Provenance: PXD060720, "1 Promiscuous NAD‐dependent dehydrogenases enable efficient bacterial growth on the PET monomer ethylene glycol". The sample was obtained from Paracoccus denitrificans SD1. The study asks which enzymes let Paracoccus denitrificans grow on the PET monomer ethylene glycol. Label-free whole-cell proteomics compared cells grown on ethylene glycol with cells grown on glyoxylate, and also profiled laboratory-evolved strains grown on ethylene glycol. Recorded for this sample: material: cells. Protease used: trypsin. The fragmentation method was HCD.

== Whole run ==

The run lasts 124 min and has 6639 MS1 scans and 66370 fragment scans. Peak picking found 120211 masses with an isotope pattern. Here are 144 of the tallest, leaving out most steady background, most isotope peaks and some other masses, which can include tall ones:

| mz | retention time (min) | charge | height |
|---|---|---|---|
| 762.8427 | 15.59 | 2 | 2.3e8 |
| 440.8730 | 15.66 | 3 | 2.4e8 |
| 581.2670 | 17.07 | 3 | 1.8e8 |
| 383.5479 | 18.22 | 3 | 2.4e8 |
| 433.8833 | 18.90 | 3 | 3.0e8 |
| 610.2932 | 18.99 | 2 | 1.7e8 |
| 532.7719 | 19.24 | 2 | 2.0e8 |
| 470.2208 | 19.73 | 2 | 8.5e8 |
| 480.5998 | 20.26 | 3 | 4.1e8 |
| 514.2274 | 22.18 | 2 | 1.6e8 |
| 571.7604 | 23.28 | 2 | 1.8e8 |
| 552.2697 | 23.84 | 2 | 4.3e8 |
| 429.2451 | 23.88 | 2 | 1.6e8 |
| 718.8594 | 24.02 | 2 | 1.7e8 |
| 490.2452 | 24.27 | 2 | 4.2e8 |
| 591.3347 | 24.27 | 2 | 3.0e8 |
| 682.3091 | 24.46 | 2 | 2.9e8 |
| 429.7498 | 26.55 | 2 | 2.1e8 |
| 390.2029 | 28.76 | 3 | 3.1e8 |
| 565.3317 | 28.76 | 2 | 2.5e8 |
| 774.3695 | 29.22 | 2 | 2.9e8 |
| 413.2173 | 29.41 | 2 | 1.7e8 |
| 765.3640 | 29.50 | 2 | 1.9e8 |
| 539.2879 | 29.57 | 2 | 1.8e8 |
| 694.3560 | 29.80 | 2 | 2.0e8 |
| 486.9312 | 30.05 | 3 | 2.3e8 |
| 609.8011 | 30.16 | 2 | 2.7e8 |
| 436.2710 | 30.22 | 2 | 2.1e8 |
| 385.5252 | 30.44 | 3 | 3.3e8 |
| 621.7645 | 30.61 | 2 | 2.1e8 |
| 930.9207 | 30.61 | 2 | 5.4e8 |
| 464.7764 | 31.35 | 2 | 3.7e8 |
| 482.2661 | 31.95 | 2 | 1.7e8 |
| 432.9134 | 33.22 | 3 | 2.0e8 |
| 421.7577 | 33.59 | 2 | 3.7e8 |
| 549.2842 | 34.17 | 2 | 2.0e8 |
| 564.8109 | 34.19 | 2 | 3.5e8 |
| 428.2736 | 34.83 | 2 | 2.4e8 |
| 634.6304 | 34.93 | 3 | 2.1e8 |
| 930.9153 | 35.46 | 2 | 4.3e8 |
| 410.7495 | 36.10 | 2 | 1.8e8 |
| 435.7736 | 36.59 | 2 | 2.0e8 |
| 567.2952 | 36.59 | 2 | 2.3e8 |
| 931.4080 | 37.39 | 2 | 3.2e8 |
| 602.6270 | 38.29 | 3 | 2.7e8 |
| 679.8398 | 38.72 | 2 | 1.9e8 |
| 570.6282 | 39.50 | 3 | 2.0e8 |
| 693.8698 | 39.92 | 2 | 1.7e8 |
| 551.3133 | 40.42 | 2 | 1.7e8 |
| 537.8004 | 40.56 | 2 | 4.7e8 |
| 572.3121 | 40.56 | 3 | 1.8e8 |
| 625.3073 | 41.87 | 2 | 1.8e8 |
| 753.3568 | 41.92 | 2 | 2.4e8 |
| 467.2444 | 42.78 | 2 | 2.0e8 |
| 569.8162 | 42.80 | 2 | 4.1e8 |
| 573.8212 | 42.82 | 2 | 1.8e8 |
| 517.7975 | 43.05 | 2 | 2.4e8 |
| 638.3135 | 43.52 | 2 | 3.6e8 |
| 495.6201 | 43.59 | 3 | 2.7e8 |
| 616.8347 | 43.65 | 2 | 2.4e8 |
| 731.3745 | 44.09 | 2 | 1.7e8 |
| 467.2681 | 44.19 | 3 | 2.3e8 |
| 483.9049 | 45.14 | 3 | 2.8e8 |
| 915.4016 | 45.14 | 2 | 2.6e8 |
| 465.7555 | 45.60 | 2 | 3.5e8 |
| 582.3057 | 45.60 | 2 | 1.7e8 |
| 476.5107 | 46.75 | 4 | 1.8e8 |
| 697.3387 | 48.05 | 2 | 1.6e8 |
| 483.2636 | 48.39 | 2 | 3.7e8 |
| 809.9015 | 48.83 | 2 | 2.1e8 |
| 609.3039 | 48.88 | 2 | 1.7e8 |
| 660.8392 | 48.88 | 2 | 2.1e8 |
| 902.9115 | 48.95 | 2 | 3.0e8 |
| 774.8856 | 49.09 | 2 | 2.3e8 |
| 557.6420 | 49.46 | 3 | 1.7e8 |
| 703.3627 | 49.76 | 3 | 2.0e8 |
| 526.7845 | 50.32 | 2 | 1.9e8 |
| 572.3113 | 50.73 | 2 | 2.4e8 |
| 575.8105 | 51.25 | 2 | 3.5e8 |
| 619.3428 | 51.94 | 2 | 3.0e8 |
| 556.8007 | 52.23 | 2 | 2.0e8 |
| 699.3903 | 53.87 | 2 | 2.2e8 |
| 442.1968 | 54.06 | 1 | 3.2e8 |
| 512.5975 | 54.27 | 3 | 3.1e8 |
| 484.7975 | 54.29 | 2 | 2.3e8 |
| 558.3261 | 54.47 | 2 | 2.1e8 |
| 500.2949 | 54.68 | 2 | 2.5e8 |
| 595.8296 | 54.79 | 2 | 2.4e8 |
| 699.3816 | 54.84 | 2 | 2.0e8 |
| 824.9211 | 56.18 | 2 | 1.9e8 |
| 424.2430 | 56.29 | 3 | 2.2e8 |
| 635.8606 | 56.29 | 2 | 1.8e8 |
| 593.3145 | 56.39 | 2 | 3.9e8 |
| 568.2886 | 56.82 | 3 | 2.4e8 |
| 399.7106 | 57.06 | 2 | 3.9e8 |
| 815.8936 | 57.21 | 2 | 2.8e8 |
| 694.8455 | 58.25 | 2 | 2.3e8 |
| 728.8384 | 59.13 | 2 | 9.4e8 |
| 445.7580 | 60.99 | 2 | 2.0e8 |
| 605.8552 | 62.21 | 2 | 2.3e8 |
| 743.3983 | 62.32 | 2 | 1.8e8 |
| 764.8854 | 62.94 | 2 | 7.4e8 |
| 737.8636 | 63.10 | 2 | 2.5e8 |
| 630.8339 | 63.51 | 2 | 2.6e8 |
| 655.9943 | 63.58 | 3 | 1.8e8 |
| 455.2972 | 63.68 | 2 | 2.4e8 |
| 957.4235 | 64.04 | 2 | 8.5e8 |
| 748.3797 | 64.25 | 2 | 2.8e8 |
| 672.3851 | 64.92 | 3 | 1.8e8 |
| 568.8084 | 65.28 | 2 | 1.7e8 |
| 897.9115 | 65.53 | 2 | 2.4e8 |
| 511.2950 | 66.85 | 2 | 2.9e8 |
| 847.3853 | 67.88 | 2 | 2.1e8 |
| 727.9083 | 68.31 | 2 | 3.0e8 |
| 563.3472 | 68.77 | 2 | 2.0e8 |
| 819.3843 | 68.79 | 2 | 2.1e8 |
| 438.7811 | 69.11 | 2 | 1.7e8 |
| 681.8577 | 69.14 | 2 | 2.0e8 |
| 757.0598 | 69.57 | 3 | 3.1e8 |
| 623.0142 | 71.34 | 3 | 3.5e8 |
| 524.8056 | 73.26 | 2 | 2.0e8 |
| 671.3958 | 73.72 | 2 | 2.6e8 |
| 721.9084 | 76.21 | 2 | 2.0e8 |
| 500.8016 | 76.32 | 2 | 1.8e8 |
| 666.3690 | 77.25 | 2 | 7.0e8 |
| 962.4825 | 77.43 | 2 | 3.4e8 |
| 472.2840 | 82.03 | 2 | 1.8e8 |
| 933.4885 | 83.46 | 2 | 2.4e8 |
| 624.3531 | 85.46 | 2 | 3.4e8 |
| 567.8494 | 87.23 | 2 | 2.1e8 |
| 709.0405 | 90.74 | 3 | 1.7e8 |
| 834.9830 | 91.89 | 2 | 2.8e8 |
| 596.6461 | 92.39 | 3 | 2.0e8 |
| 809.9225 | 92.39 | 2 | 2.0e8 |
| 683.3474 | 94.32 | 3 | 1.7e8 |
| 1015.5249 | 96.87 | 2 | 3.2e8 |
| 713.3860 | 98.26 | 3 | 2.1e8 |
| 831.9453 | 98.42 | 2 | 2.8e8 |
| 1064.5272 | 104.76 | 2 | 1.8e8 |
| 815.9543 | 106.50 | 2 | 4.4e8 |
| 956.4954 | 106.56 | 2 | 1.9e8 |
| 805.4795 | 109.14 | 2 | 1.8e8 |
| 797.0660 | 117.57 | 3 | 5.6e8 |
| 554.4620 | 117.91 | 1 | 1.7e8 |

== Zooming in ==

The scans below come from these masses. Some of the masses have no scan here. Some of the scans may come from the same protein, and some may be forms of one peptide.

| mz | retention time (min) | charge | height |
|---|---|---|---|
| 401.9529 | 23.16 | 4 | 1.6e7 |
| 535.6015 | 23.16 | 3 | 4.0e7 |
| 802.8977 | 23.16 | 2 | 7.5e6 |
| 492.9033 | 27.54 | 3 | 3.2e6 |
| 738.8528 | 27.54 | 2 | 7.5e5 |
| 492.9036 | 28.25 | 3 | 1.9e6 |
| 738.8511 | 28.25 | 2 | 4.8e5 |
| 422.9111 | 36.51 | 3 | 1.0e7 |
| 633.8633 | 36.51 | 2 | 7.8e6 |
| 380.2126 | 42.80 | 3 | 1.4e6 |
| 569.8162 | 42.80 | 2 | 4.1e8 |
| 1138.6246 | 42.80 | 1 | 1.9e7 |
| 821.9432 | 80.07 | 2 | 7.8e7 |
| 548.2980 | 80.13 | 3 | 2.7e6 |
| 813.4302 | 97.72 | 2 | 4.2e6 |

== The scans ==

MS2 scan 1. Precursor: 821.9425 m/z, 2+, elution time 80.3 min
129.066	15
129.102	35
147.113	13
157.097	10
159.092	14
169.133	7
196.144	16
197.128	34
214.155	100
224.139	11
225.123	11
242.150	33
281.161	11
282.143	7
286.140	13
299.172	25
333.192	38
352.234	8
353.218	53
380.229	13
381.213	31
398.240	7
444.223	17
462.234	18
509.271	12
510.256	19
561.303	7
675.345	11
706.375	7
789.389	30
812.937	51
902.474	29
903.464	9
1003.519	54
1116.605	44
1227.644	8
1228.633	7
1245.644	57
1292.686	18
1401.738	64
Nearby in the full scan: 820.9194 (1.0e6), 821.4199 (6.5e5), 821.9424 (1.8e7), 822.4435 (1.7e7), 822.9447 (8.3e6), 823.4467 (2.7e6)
Annotated peaks:
m/z 129.102: y1-H2O
m/z 147.113: y1
m/z 157.097: internal-GV
m/z 159.092: imm W
m/z 214.155: a2
m/z 224.139: b2-H2O
m/z 225.123: b2-NH3
m/z 242.150: b2
m/z 281.161: b3-H2O
m/z 282.143: b3-NH3
m/z 286.140: internal-GVE
m/z 299.172: b3
m/z 333.192: y2
m/z 380.229: b4-H2O
m/z 381.213: b4-NH3
m/z 398.240: b4
m/z 444.223: y3-H2O
m/z 462.234: y3
m/z 509.271: b5-H2O
m/z 510.256: b5-NH3
m/z 561.303: y4
m/z 675.345: y5
m/z 789.389: y6
m/z 812.937: prec-H2O 2+
m/z 902.474: y7
m/z 1003.519: y8
m/z 1116.605: y9
m/z 1227.644: y10-H2O
m/z 1245.644: y10
m/z 1292.686: b12-H2O
m/z 1401.738: y12
Likeliest peptide: QIGVELTLNNVEWK, probability 0.99

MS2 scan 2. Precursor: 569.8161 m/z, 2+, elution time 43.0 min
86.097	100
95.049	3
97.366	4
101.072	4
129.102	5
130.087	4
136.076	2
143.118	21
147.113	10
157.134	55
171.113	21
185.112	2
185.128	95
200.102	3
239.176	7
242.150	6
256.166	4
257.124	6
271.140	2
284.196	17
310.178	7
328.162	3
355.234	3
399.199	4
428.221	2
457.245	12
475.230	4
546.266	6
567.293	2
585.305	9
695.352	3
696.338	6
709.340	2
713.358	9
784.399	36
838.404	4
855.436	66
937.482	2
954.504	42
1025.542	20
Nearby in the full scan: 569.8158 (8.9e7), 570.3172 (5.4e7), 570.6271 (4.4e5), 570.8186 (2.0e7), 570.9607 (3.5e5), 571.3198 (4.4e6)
Annotated peaks:
m/z 86.097: imm L/I
m/z 101.072: imm Q
m/z 129.102: y1-H2O
m/z 130.087: y1-NH3
m/z 136.076: imm Y
m/z 143.118: internal-AV-CO
m/z 147.113: y1
m/z 157.134: a2
m/z 171.113: internal-AV
m/z 185.128: b2
m/z 200.102: internal-AQ
m/z 242.150: internal-AVA
m/z 257.124: internal-QQ
m/z 271.140: internal-AAQ
m/z 284.196: b3
m/z 310.178: y2
m/z 328.162: internal-AQQ
m/z 355.234: b4
m/z 399.199: internal-AAQQ
m/z 428.221: y7 2+
m/z 457.245: y3
m/z 475.230: internal-AQQF
m/z 567.293: y4-H2O
m/z 585.305: y4
m/z 696.338: y5-NH3
m/z 713.358: y5
m/z 784.399: y6
m/z 838.404: y7-NH3
m/z 855.436: y7
m/z 937.482: y8-NH3
m/z 954.504: y8
m/z 1025.542: y9
Likeliest peptide: IAVAAQQFYK, probability 0.99

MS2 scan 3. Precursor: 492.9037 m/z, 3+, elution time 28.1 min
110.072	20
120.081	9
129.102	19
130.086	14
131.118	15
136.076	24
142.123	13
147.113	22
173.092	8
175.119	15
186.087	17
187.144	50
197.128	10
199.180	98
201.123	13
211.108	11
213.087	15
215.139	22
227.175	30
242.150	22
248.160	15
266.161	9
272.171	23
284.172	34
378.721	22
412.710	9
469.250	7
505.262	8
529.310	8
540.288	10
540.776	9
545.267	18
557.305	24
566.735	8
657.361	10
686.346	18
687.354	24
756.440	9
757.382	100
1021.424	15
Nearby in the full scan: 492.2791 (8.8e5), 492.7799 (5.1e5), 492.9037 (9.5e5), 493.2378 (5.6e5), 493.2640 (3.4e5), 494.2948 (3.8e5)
Annotated peaks:
m/z 110.072: imm H
m/z 129.102: y1-H2O
m/z 130.086: y1-NH3
m/z 136.076: imm Y
m/z 147.113: y1
m/z 187.144: a2
m/z 197.128: b2-H2O
m/z 215.139: b2
m/z 266.161: y2-H2O
m/z 284.172: y2
m/z 566.735: y9-NH3 2+
m/z 1021.424: y8
Likeliest peptide: LTLQYNTDEN[+0.9840]HK, probability 0.50; or LTLQYN[+0.9840]TDENHK, probability 0.30
Same sequence; the site is what is uncertain.

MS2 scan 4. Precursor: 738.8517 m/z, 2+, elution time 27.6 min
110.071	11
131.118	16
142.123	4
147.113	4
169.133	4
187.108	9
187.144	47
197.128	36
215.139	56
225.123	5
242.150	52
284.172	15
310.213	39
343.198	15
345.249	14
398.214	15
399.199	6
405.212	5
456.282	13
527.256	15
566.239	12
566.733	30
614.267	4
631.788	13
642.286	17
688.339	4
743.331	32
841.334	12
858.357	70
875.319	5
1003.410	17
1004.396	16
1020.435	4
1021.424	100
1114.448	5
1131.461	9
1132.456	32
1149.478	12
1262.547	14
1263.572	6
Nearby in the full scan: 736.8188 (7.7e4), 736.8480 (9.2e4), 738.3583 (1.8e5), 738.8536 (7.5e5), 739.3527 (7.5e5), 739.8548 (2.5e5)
Annotated peaks:
m/z 110.071: imm H
m/z 147.113: y1
m/z 187.144: a2
m/z 197.128: b2-H2O
m/z 215.139: b2
m/z 242.150: internal-LQ
m/z 284.172: y2
m/z 310.213: b3-H2O
m/z 343.198: internal-TLQ
m/z 398.214: y3
m/z 405.212: internal-LQY
m/z 456.282: b4
m/z 527.256: y4
m/z 566.239: y9-H2O 2+
m/z 566.733: y9-NH3 2+
m/z 631.788: y10 2+
m/z 642.286: y5
m/z 743.331: y6
m/z 841.334: y7-NH3
m/z 858.357: y7
m/z 1003.410: y8-H2O
m/z 1004.396: y8-NH3
m/z 1021.424: y8
m/z 1131.461: y9-H2O
m/z 1132.456: y9-NH3
m/z 1149.478: y9
Likeliest peptide: LTLQYN[+0.9840]TDENHK, probability 0.98

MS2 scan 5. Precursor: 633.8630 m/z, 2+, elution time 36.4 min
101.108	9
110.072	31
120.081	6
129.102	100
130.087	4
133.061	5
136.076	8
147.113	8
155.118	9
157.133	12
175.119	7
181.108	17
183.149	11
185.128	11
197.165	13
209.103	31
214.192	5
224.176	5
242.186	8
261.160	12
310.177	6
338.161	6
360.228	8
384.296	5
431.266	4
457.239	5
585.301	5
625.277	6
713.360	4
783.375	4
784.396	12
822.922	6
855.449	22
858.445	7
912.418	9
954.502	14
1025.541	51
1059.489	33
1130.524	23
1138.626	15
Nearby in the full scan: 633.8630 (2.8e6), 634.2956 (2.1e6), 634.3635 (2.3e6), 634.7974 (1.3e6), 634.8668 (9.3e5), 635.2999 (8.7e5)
Against scan 2, this peptide measures about 128.09 Da heavier. Shared peaks include that scan's y1, y2, y3, y4, y5, y6, y8 and y9.
Annotated peaks:
m/z 101.108: a1
m/z 120.081: imm F
m/z 129.102: y1-H2O
m/z 130.087: y1-NH3
m/z 136.076: imm Y
m/z 147.113: y1
m/z 214.192: a2
m/z 224.176: b2-H2O
m/z 242.186: b2
m/z 310.177: y2
m/z 457.239: y3
m/z 585.301: y4
m/z 713.360: y5
m/z 784.396: y6
m/z 954.502: y8
m/z 1025.541: y9
m/z 1138.626: y10
Likeliest peptide: KIAVAAQQFYK, probability 0.99
Apparently also in the isolation window: HAFENSPFYR, charge 2, m/z 634.30; its peaks: y1 175.119, b2 209.103, y6 783.375, y7 912.418, y8 1059.489, y9 1130.524

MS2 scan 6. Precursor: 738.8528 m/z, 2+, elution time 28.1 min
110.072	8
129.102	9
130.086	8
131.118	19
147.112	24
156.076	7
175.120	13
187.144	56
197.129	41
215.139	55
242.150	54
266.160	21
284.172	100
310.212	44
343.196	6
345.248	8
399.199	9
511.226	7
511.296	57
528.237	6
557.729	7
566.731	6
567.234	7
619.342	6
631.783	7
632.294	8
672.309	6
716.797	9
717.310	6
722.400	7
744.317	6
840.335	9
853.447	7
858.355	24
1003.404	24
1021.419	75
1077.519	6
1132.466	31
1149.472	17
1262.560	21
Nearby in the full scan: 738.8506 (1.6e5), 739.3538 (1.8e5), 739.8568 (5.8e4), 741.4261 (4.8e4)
Same precursor as scan 4. A modification may sit on another residue here, which would move the fragments between the two sites. The peaks in common include that scan's b2, y1, y2, y7, y8, y9 and y10 2+.
Annotated peaks:
m/z 110.072: imm H
m/z 129.102: y1-H2O
m/z 130.086: y1-NH3
m/z 147.112: y1
m/z 187.144: a2
m/z 197.129: b2-H2O
m/z 215.139: b2
m/z 242.150: internal-LQ
m/z 266.160: y2-H2O
m/z 284.172: y2
m/z 310.212: b3-H2O
m/z 343.196: internal-TLQ
m/z 399.199: y3
m/z 528.237: y4
m/z 566.731: y9-NH3 2+
m/z 567.234: y9-NH3 2+ iso1
m/z 619.342: b5
m/z 631.783: y10 2+
m/z 744.317: y6
m/z 840.335: y7-H2O
m/z 858.355: y7
m/z 1003.404: y8-H2O
m/z 1021.419: y8
m/z 1132.466: y9-NH3
m/z 1149.472: y9
m/z 1262.560: y10
Likeliest peptide: LTLQYNTDEN[+0.9840]HK, probability 0.99

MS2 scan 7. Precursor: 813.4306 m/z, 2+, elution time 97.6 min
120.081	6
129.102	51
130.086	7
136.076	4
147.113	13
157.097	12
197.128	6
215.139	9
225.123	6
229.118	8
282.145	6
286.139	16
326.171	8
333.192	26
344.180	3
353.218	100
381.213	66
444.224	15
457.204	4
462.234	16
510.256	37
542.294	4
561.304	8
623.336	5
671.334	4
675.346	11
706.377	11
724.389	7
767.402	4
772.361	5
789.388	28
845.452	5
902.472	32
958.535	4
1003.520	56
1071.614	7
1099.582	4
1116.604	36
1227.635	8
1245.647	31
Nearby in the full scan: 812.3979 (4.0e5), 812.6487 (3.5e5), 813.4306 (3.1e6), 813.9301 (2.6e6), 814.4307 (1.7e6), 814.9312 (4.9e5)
Relative to scan 1, this peptide measures about 17.02 Da lighter. The peaks in common include that scan's y3, y4, y5, y6, y7, y8, y9 and y10. Shifted by that mass: scan 1's b2 to 225.123, b3 to 282.145, b4 to 381.213.
Annotated peaks:
m/z 129.102: y1-H2O
m/z 130.086: y1-NH3
m/z 147.113: y1
m/z 157.097: internal-GV
m/z 197.128: a2
m/z 215.139: internal-LT
m/z 225.123: b2
m/z 229.118: internal-VE
m/z 282.145: b3
m/z 286.139: internal-GVE
m/z 326.171: internal-ELT-H2O
m/z 333.192: y2
m/z 344.180: internal-ELT
m/z 353.218: a4
m/z 381.213: b4
m/z 444.224: y3-H2O
m/z 457.204: internal-NNVE
m/z 462.234: y3
m/z 510.256: b5
m/z 561.304: y4
m/z 623.336: b6
m/z 675.346: y5
m/z 706.377: b7-H2O
m/z 724.389: b7
m/z 772.361: y6-NH3
m/z 789.388: y6
m/z 902.472: y7
m/z 1003.520: y8
m/z 1099.582: y9-NH3
m/z 1116.604: y9
m/z 1227.635: y10-H2O
m/z 1245.647: y10
Likeliest peptide: [-17.0265]-QIGVELTLNNVEWK, probability 0.99

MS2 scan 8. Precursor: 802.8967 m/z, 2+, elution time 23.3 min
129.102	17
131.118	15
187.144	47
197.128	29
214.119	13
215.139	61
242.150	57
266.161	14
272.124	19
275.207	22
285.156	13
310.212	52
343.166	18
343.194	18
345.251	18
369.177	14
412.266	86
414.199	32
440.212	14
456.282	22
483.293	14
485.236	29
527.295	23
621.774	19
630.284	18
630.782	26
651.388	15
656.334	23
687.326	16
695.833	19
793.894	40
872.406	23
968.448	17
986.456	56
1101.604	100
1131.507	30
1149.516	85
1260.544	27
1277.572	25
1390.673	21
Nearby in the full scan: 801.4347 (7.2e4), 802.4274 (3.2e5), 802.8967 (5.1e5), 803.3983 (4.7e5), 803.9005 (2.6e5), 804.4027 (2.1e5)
Compared with scan 6, the neutral mass is about 128.09 Da heavier. Shared peaks include scan 6's b2. Shifted by that mass: that scan's y1 to 275.207 (y2 here), y2 to 412.266 (y3 here), y3 to 527.295 (y4 here), y4 to 656.334 (y5 here), y6 to 872.406 (y7 here).
Annotated peaks:
m/z 129.102: y1-H2O
m/z 187.144: a2
m/z 197.128: b2-H2O
m/z 215.139: b2
m/z 242.150: internal-LQ
m/z 266.161: internal-HK
m/z 275.207: y2
m/z 310.212: b3-H2O
m/z 412.266: y3
m/z 456.282: b4
m/z 527.295: y4
m/z 630.284: y10-H2O 2+
m/z 630.782: y10-NH3 2+
m/z 656.334: y5
m/z 687.326: y11-NH3 2+
m/z 695.833: y11 2+
m/z 793.894: prec-H2O 2+
m/z 872.406: y7
m/z 968.448: y8-H2O
m/z 986.456: y8
m/z 1131.507: y9-H2O
m/z 1149.516: y9
m/z 1260.544: y10-NH3
m/z 1277.572: y10
m/z 1390.673: y11
Likeliest peptide: LTLQYNTDEN[+0.9840]HKK, probability 0.99

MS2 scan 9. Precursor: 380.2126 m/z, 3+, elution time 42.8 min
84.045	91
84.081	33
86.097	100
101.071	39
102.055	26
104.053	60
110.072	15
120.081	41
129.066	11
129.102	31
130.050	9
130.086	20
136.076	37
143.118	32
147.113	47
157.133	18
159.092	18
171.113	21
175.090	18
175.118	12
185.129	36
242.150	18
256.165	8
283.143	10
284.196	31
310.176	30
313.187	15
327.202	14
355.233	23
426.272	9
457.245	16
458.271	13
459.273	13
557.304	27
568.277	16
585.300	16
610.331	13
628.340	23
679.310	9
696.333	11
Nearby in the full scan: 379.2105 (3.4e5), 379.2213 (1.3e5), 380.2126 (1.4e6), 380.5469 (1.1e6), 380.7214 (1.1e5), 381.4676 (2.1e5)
The same neutral mass as scan 2, in a different charge state and at about the same time. Shared peaks include that scan's b2, b3, b4, y1, y2, y3 and y4.
Annotated peaks:
m/z 84.045: imm Q-NH3
m/z 84.081: imm K-NH3
m/z 86.097: imm L/I
m/z 101.071: imm Q
m/z 120.081: imm F
m/z 129.102: y1-H2O
m/z 130.086: y1-NH3
m/z 136.076: imm Y
m/z 143.118: internal-AV-CO
m/z 147.113: y1
m/z 157.133: a2
m/z 171.113: internal-AV
m/z 185.129: b2
m/z 242.150: internal-AVA
m/z 284.196: b3
m/z 310.176: y2
m/z 313.187: internal-AVAA
m/z 355.233: b4
m/z 426.272: b5
m/z 457.245: y3
m/z 568.277: y4-NH3
m/z 585.300: y4
m/z 696.333: y5-NH3
Likeliest peptide: IAVAAQQFYK, probability 0.99

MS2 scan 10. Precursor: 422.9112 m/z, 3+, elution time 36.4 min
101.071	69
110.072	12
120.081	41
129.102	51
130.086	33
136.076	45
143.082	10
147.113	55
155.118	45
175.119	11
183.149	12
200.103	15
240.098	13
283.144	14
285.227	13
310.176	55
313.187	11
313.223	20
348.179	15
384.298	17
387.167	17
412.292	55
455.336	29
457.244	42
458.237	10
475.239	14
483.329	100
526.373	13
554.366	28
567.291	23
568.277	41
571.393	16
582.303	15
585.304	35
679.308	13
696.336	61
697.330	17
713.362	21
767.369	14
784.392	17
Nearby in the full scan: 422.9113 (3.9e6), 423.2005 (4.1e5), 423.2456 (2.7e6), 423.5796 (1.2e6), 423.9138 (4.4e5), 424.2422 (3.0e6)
Same neutral mass as scan 5, at another charge and at about the same time. Shared peaks include scan 5's y1, y2, y3, y4, y5 and y6.
Annotated peaks:
m/z 101.071: imm Q
m/z 120.081: imm F
m/z 129.102: y1-H2O
m/z 130.086: y1-NH3
m/z 136.076: imm Y
m/z 143.082: internal-AA
m/z 147.113: y1
m/z 200.103: internal-AQ
m/z 285.227: a3
m/z 310.176: y2
m/z 313.187: internal-AVAA
m/z 313.223: b3
m/z 384.298: a4
m/z 412.292: b4
m/z 455.336: a5
m/z 457.244: y3
m/z 483.329: b5
m/z 526.373: a6
m/z 554.366: b6
m/z 567.291: y4-H2O
m/z 568.277: y4-NH3
m/z 585.304: y4
m/z 696.336: y5-NH3
m/z 713.362: y5
m/z 767.369: y6-NH3
m/z 784.392: y6
Likeliest peptide: KIAVAAQQFYK, probability 0.99

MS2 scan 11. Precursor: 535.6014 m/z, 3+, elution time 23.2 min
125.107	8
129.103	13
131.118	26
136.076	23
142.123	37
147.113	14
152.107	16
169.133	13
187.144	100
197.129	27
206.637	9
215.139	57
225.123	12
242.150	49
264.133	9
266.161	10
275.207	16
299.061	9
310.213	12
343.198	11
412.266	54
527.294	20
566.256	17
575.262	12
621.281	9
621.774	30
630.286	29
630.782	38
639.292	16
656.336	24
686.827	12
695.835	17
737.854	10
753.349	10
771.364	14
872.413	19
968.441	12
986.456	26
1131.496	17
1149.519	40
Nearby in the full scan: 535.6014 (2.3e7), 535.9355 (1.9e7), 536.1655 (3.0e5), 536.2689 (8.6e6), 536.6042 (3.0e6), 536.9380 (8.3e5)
Same neutral mass as scan 8, in a different charge state and at about the same time. The peaks in common include that scan's y2, y3, y4, y5, y7, y8, y9 and y11 2+.
Annotated peaks:
m/z 129.103: y1-H2O
m/z 136.076: imm Y
m/z 147.113: y1
m/z 187.144: a2
m/z 197.129: b2-H2O
m/z 206.637: y3 2+
m/z 215.139: b2
m/z 242.150: internal-LQ
m/z 266.161: internal-HK
m/z 275.207: y2
m/z 310.213: b3-H2O
m/z 343.198: internal-TLQ
m/z 412.266: y3
m/z 527.294: y4
m/z 566.256: y9-H2O 2+
m/z 575.262: y9 2+
m/z 630.286: y10-H2O 2+
m/z 630.782: y10-NH3 2+
m/z 639.292: y10 2+
m/z 656.336: y5
m/z 686.827: y11-H2O 2+
m/z 695.835: y11 2+
m/z 753.349: y6-H2O
m/z 771.364: y6
m/z 872.413: y7
m/z 968.441: y8-H2O
m/z 986.456: y8
m/z 1131.496: y9-H2O
m/z 1149.519: y9
Likeliest peptide: LTLQYNTDEN[+0.9840]HKK, probability 0.99

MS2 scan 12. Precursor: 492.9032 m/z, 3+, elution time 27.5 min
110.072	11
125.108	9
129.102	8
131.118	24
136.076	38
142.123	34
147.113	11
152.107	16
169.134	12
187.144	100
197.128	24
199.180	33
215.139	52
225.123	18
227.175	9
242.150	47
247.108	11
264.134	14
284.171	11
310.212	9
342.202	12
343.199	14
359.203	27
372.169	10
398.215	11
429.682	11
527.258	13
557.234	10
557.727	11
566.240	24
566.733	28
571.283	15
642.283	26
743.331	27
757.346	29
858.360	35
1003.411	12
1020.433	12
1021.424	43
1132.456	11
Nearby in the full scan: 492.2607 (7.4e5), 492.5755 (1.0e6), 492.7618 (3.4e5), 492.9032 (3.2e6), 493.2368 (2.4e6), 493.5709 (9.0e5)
The same neutral mass as scan 4, in a different charge state and at about the same time. Recurring here: that scan's y1, y2, y3, y4, y5, y6, y7 and y8.
Annotated peaks:
m/z 110.072: imm H
m/z 129.102: y1-H2O
m/z 136.076: imm Y
m/z 147.113: y1
m/z 187.144: a2
m/z 197.128: b2-H2O
m/z 215.139: b2
m/z 242.150: internal-LQ
m/z 264.134: y4 2+
m/z 284.171: y2
m/z 310.212: b3-H2O
m/z 343.199: internal-TLQ
m/z 372.169: y6 2+
m/z 398.215: y3
m/z 429.682: y7 2+
m/z 527.258: y4
m/z 566.240: y9-H2O 2+
m/z 566.733: y9-NH3 2+
m/z 642.283: y5
m/z 743.331: y6
m/z 858.360: y7
m/z 1003.411: y8-H2O
m/z 1021.424: y8
m/z 1132.456: y9-NH3
Likeliest peptide: LTLQYN[+0.9840]TDENHK, probability 0.99

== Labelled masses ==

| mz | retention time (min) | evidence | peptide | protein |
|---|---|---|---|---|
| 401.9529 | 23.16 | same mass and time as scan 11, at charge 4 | LTLQYNTDEN[+0.9840]HKK | Extracellular solute-binding protein, family 5 (A1B1N9) |
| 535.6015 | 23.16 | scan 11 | LTLQYNTDEN[+0.9840]HKK | Extracellular solute-binding protein, family 5 (A1B1N9) |
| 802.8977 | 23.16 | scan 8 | LTLQYNTDEN[+0.9840]HKK | Extracellular solute-binding protein, family 5 (A1B1N9) |
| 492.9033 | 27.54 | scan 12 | LTLQYN[+0.9840]TDENHK | Extracellular solute-binding protein, family 5 (A1B1N9) |
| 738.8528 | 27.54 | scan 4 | LTLQYN[+0.9840]TDENHK | Extracellular solute-binding protein, family 5 (A1B1N9) |
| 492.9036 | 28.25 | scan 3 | LTLQYNTDEN[+0.9840]HK (only a guess) | Extracellular solute-binding protein, family 5 (A1B1N9), if the peptide is right |
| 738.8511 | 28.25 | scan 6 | LTLQYNTDEN[+0.9840]HK | Extracellular solute-binding protein, family 5 (A1B1N9) |
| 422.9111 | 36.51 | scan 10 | KIAVAAQQFYK | Extracellular solute-binding protein, family 5 (A1B1N9) |
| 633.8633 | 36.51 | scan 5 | KIAVAAQQFYK | Extracellular solute-binding protein, family 5 (A1B1N9) |
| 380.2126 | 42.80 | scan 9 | IAVAAQQFYK | Extracellular solute-binding protein, family 5 (A1B1N9) |
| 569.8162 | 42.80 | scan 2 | IAVAAQQFYK | Extracellular solute-binding protein, family 5 (A1B1N9) |
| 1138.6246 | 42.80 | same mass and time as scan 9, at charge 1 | IAVAAQQFYK | Extracellular solute-binding protein, family 5 (A1B1N9) |
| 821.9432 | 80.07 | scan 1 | QIGVELTLNNVEWK | Extracellular solute-binding protein, family 5 (A1B1N9) |
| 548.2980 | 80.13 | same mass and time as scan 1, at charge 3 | QIGVELTLNNVEWK | Extracellular solute-binding protein, family 5 (A1B1N9) |
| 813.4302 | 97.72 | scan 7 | [-17.0265]-QIGVELTLNNVEWK | Extracellular solute-binding protein, family 5 (A1B1N9) |

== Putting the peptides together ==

- Scans 1, 2, 4, 5, 6, 7, 8, 9, 10, 11 and 12: 5 peptides of Extracellular solute-binding protein, family 5 (Pden_1328, A1B1N9). These scans cover residues 383-419 of its 534 residues. Scan 3 may belong here too.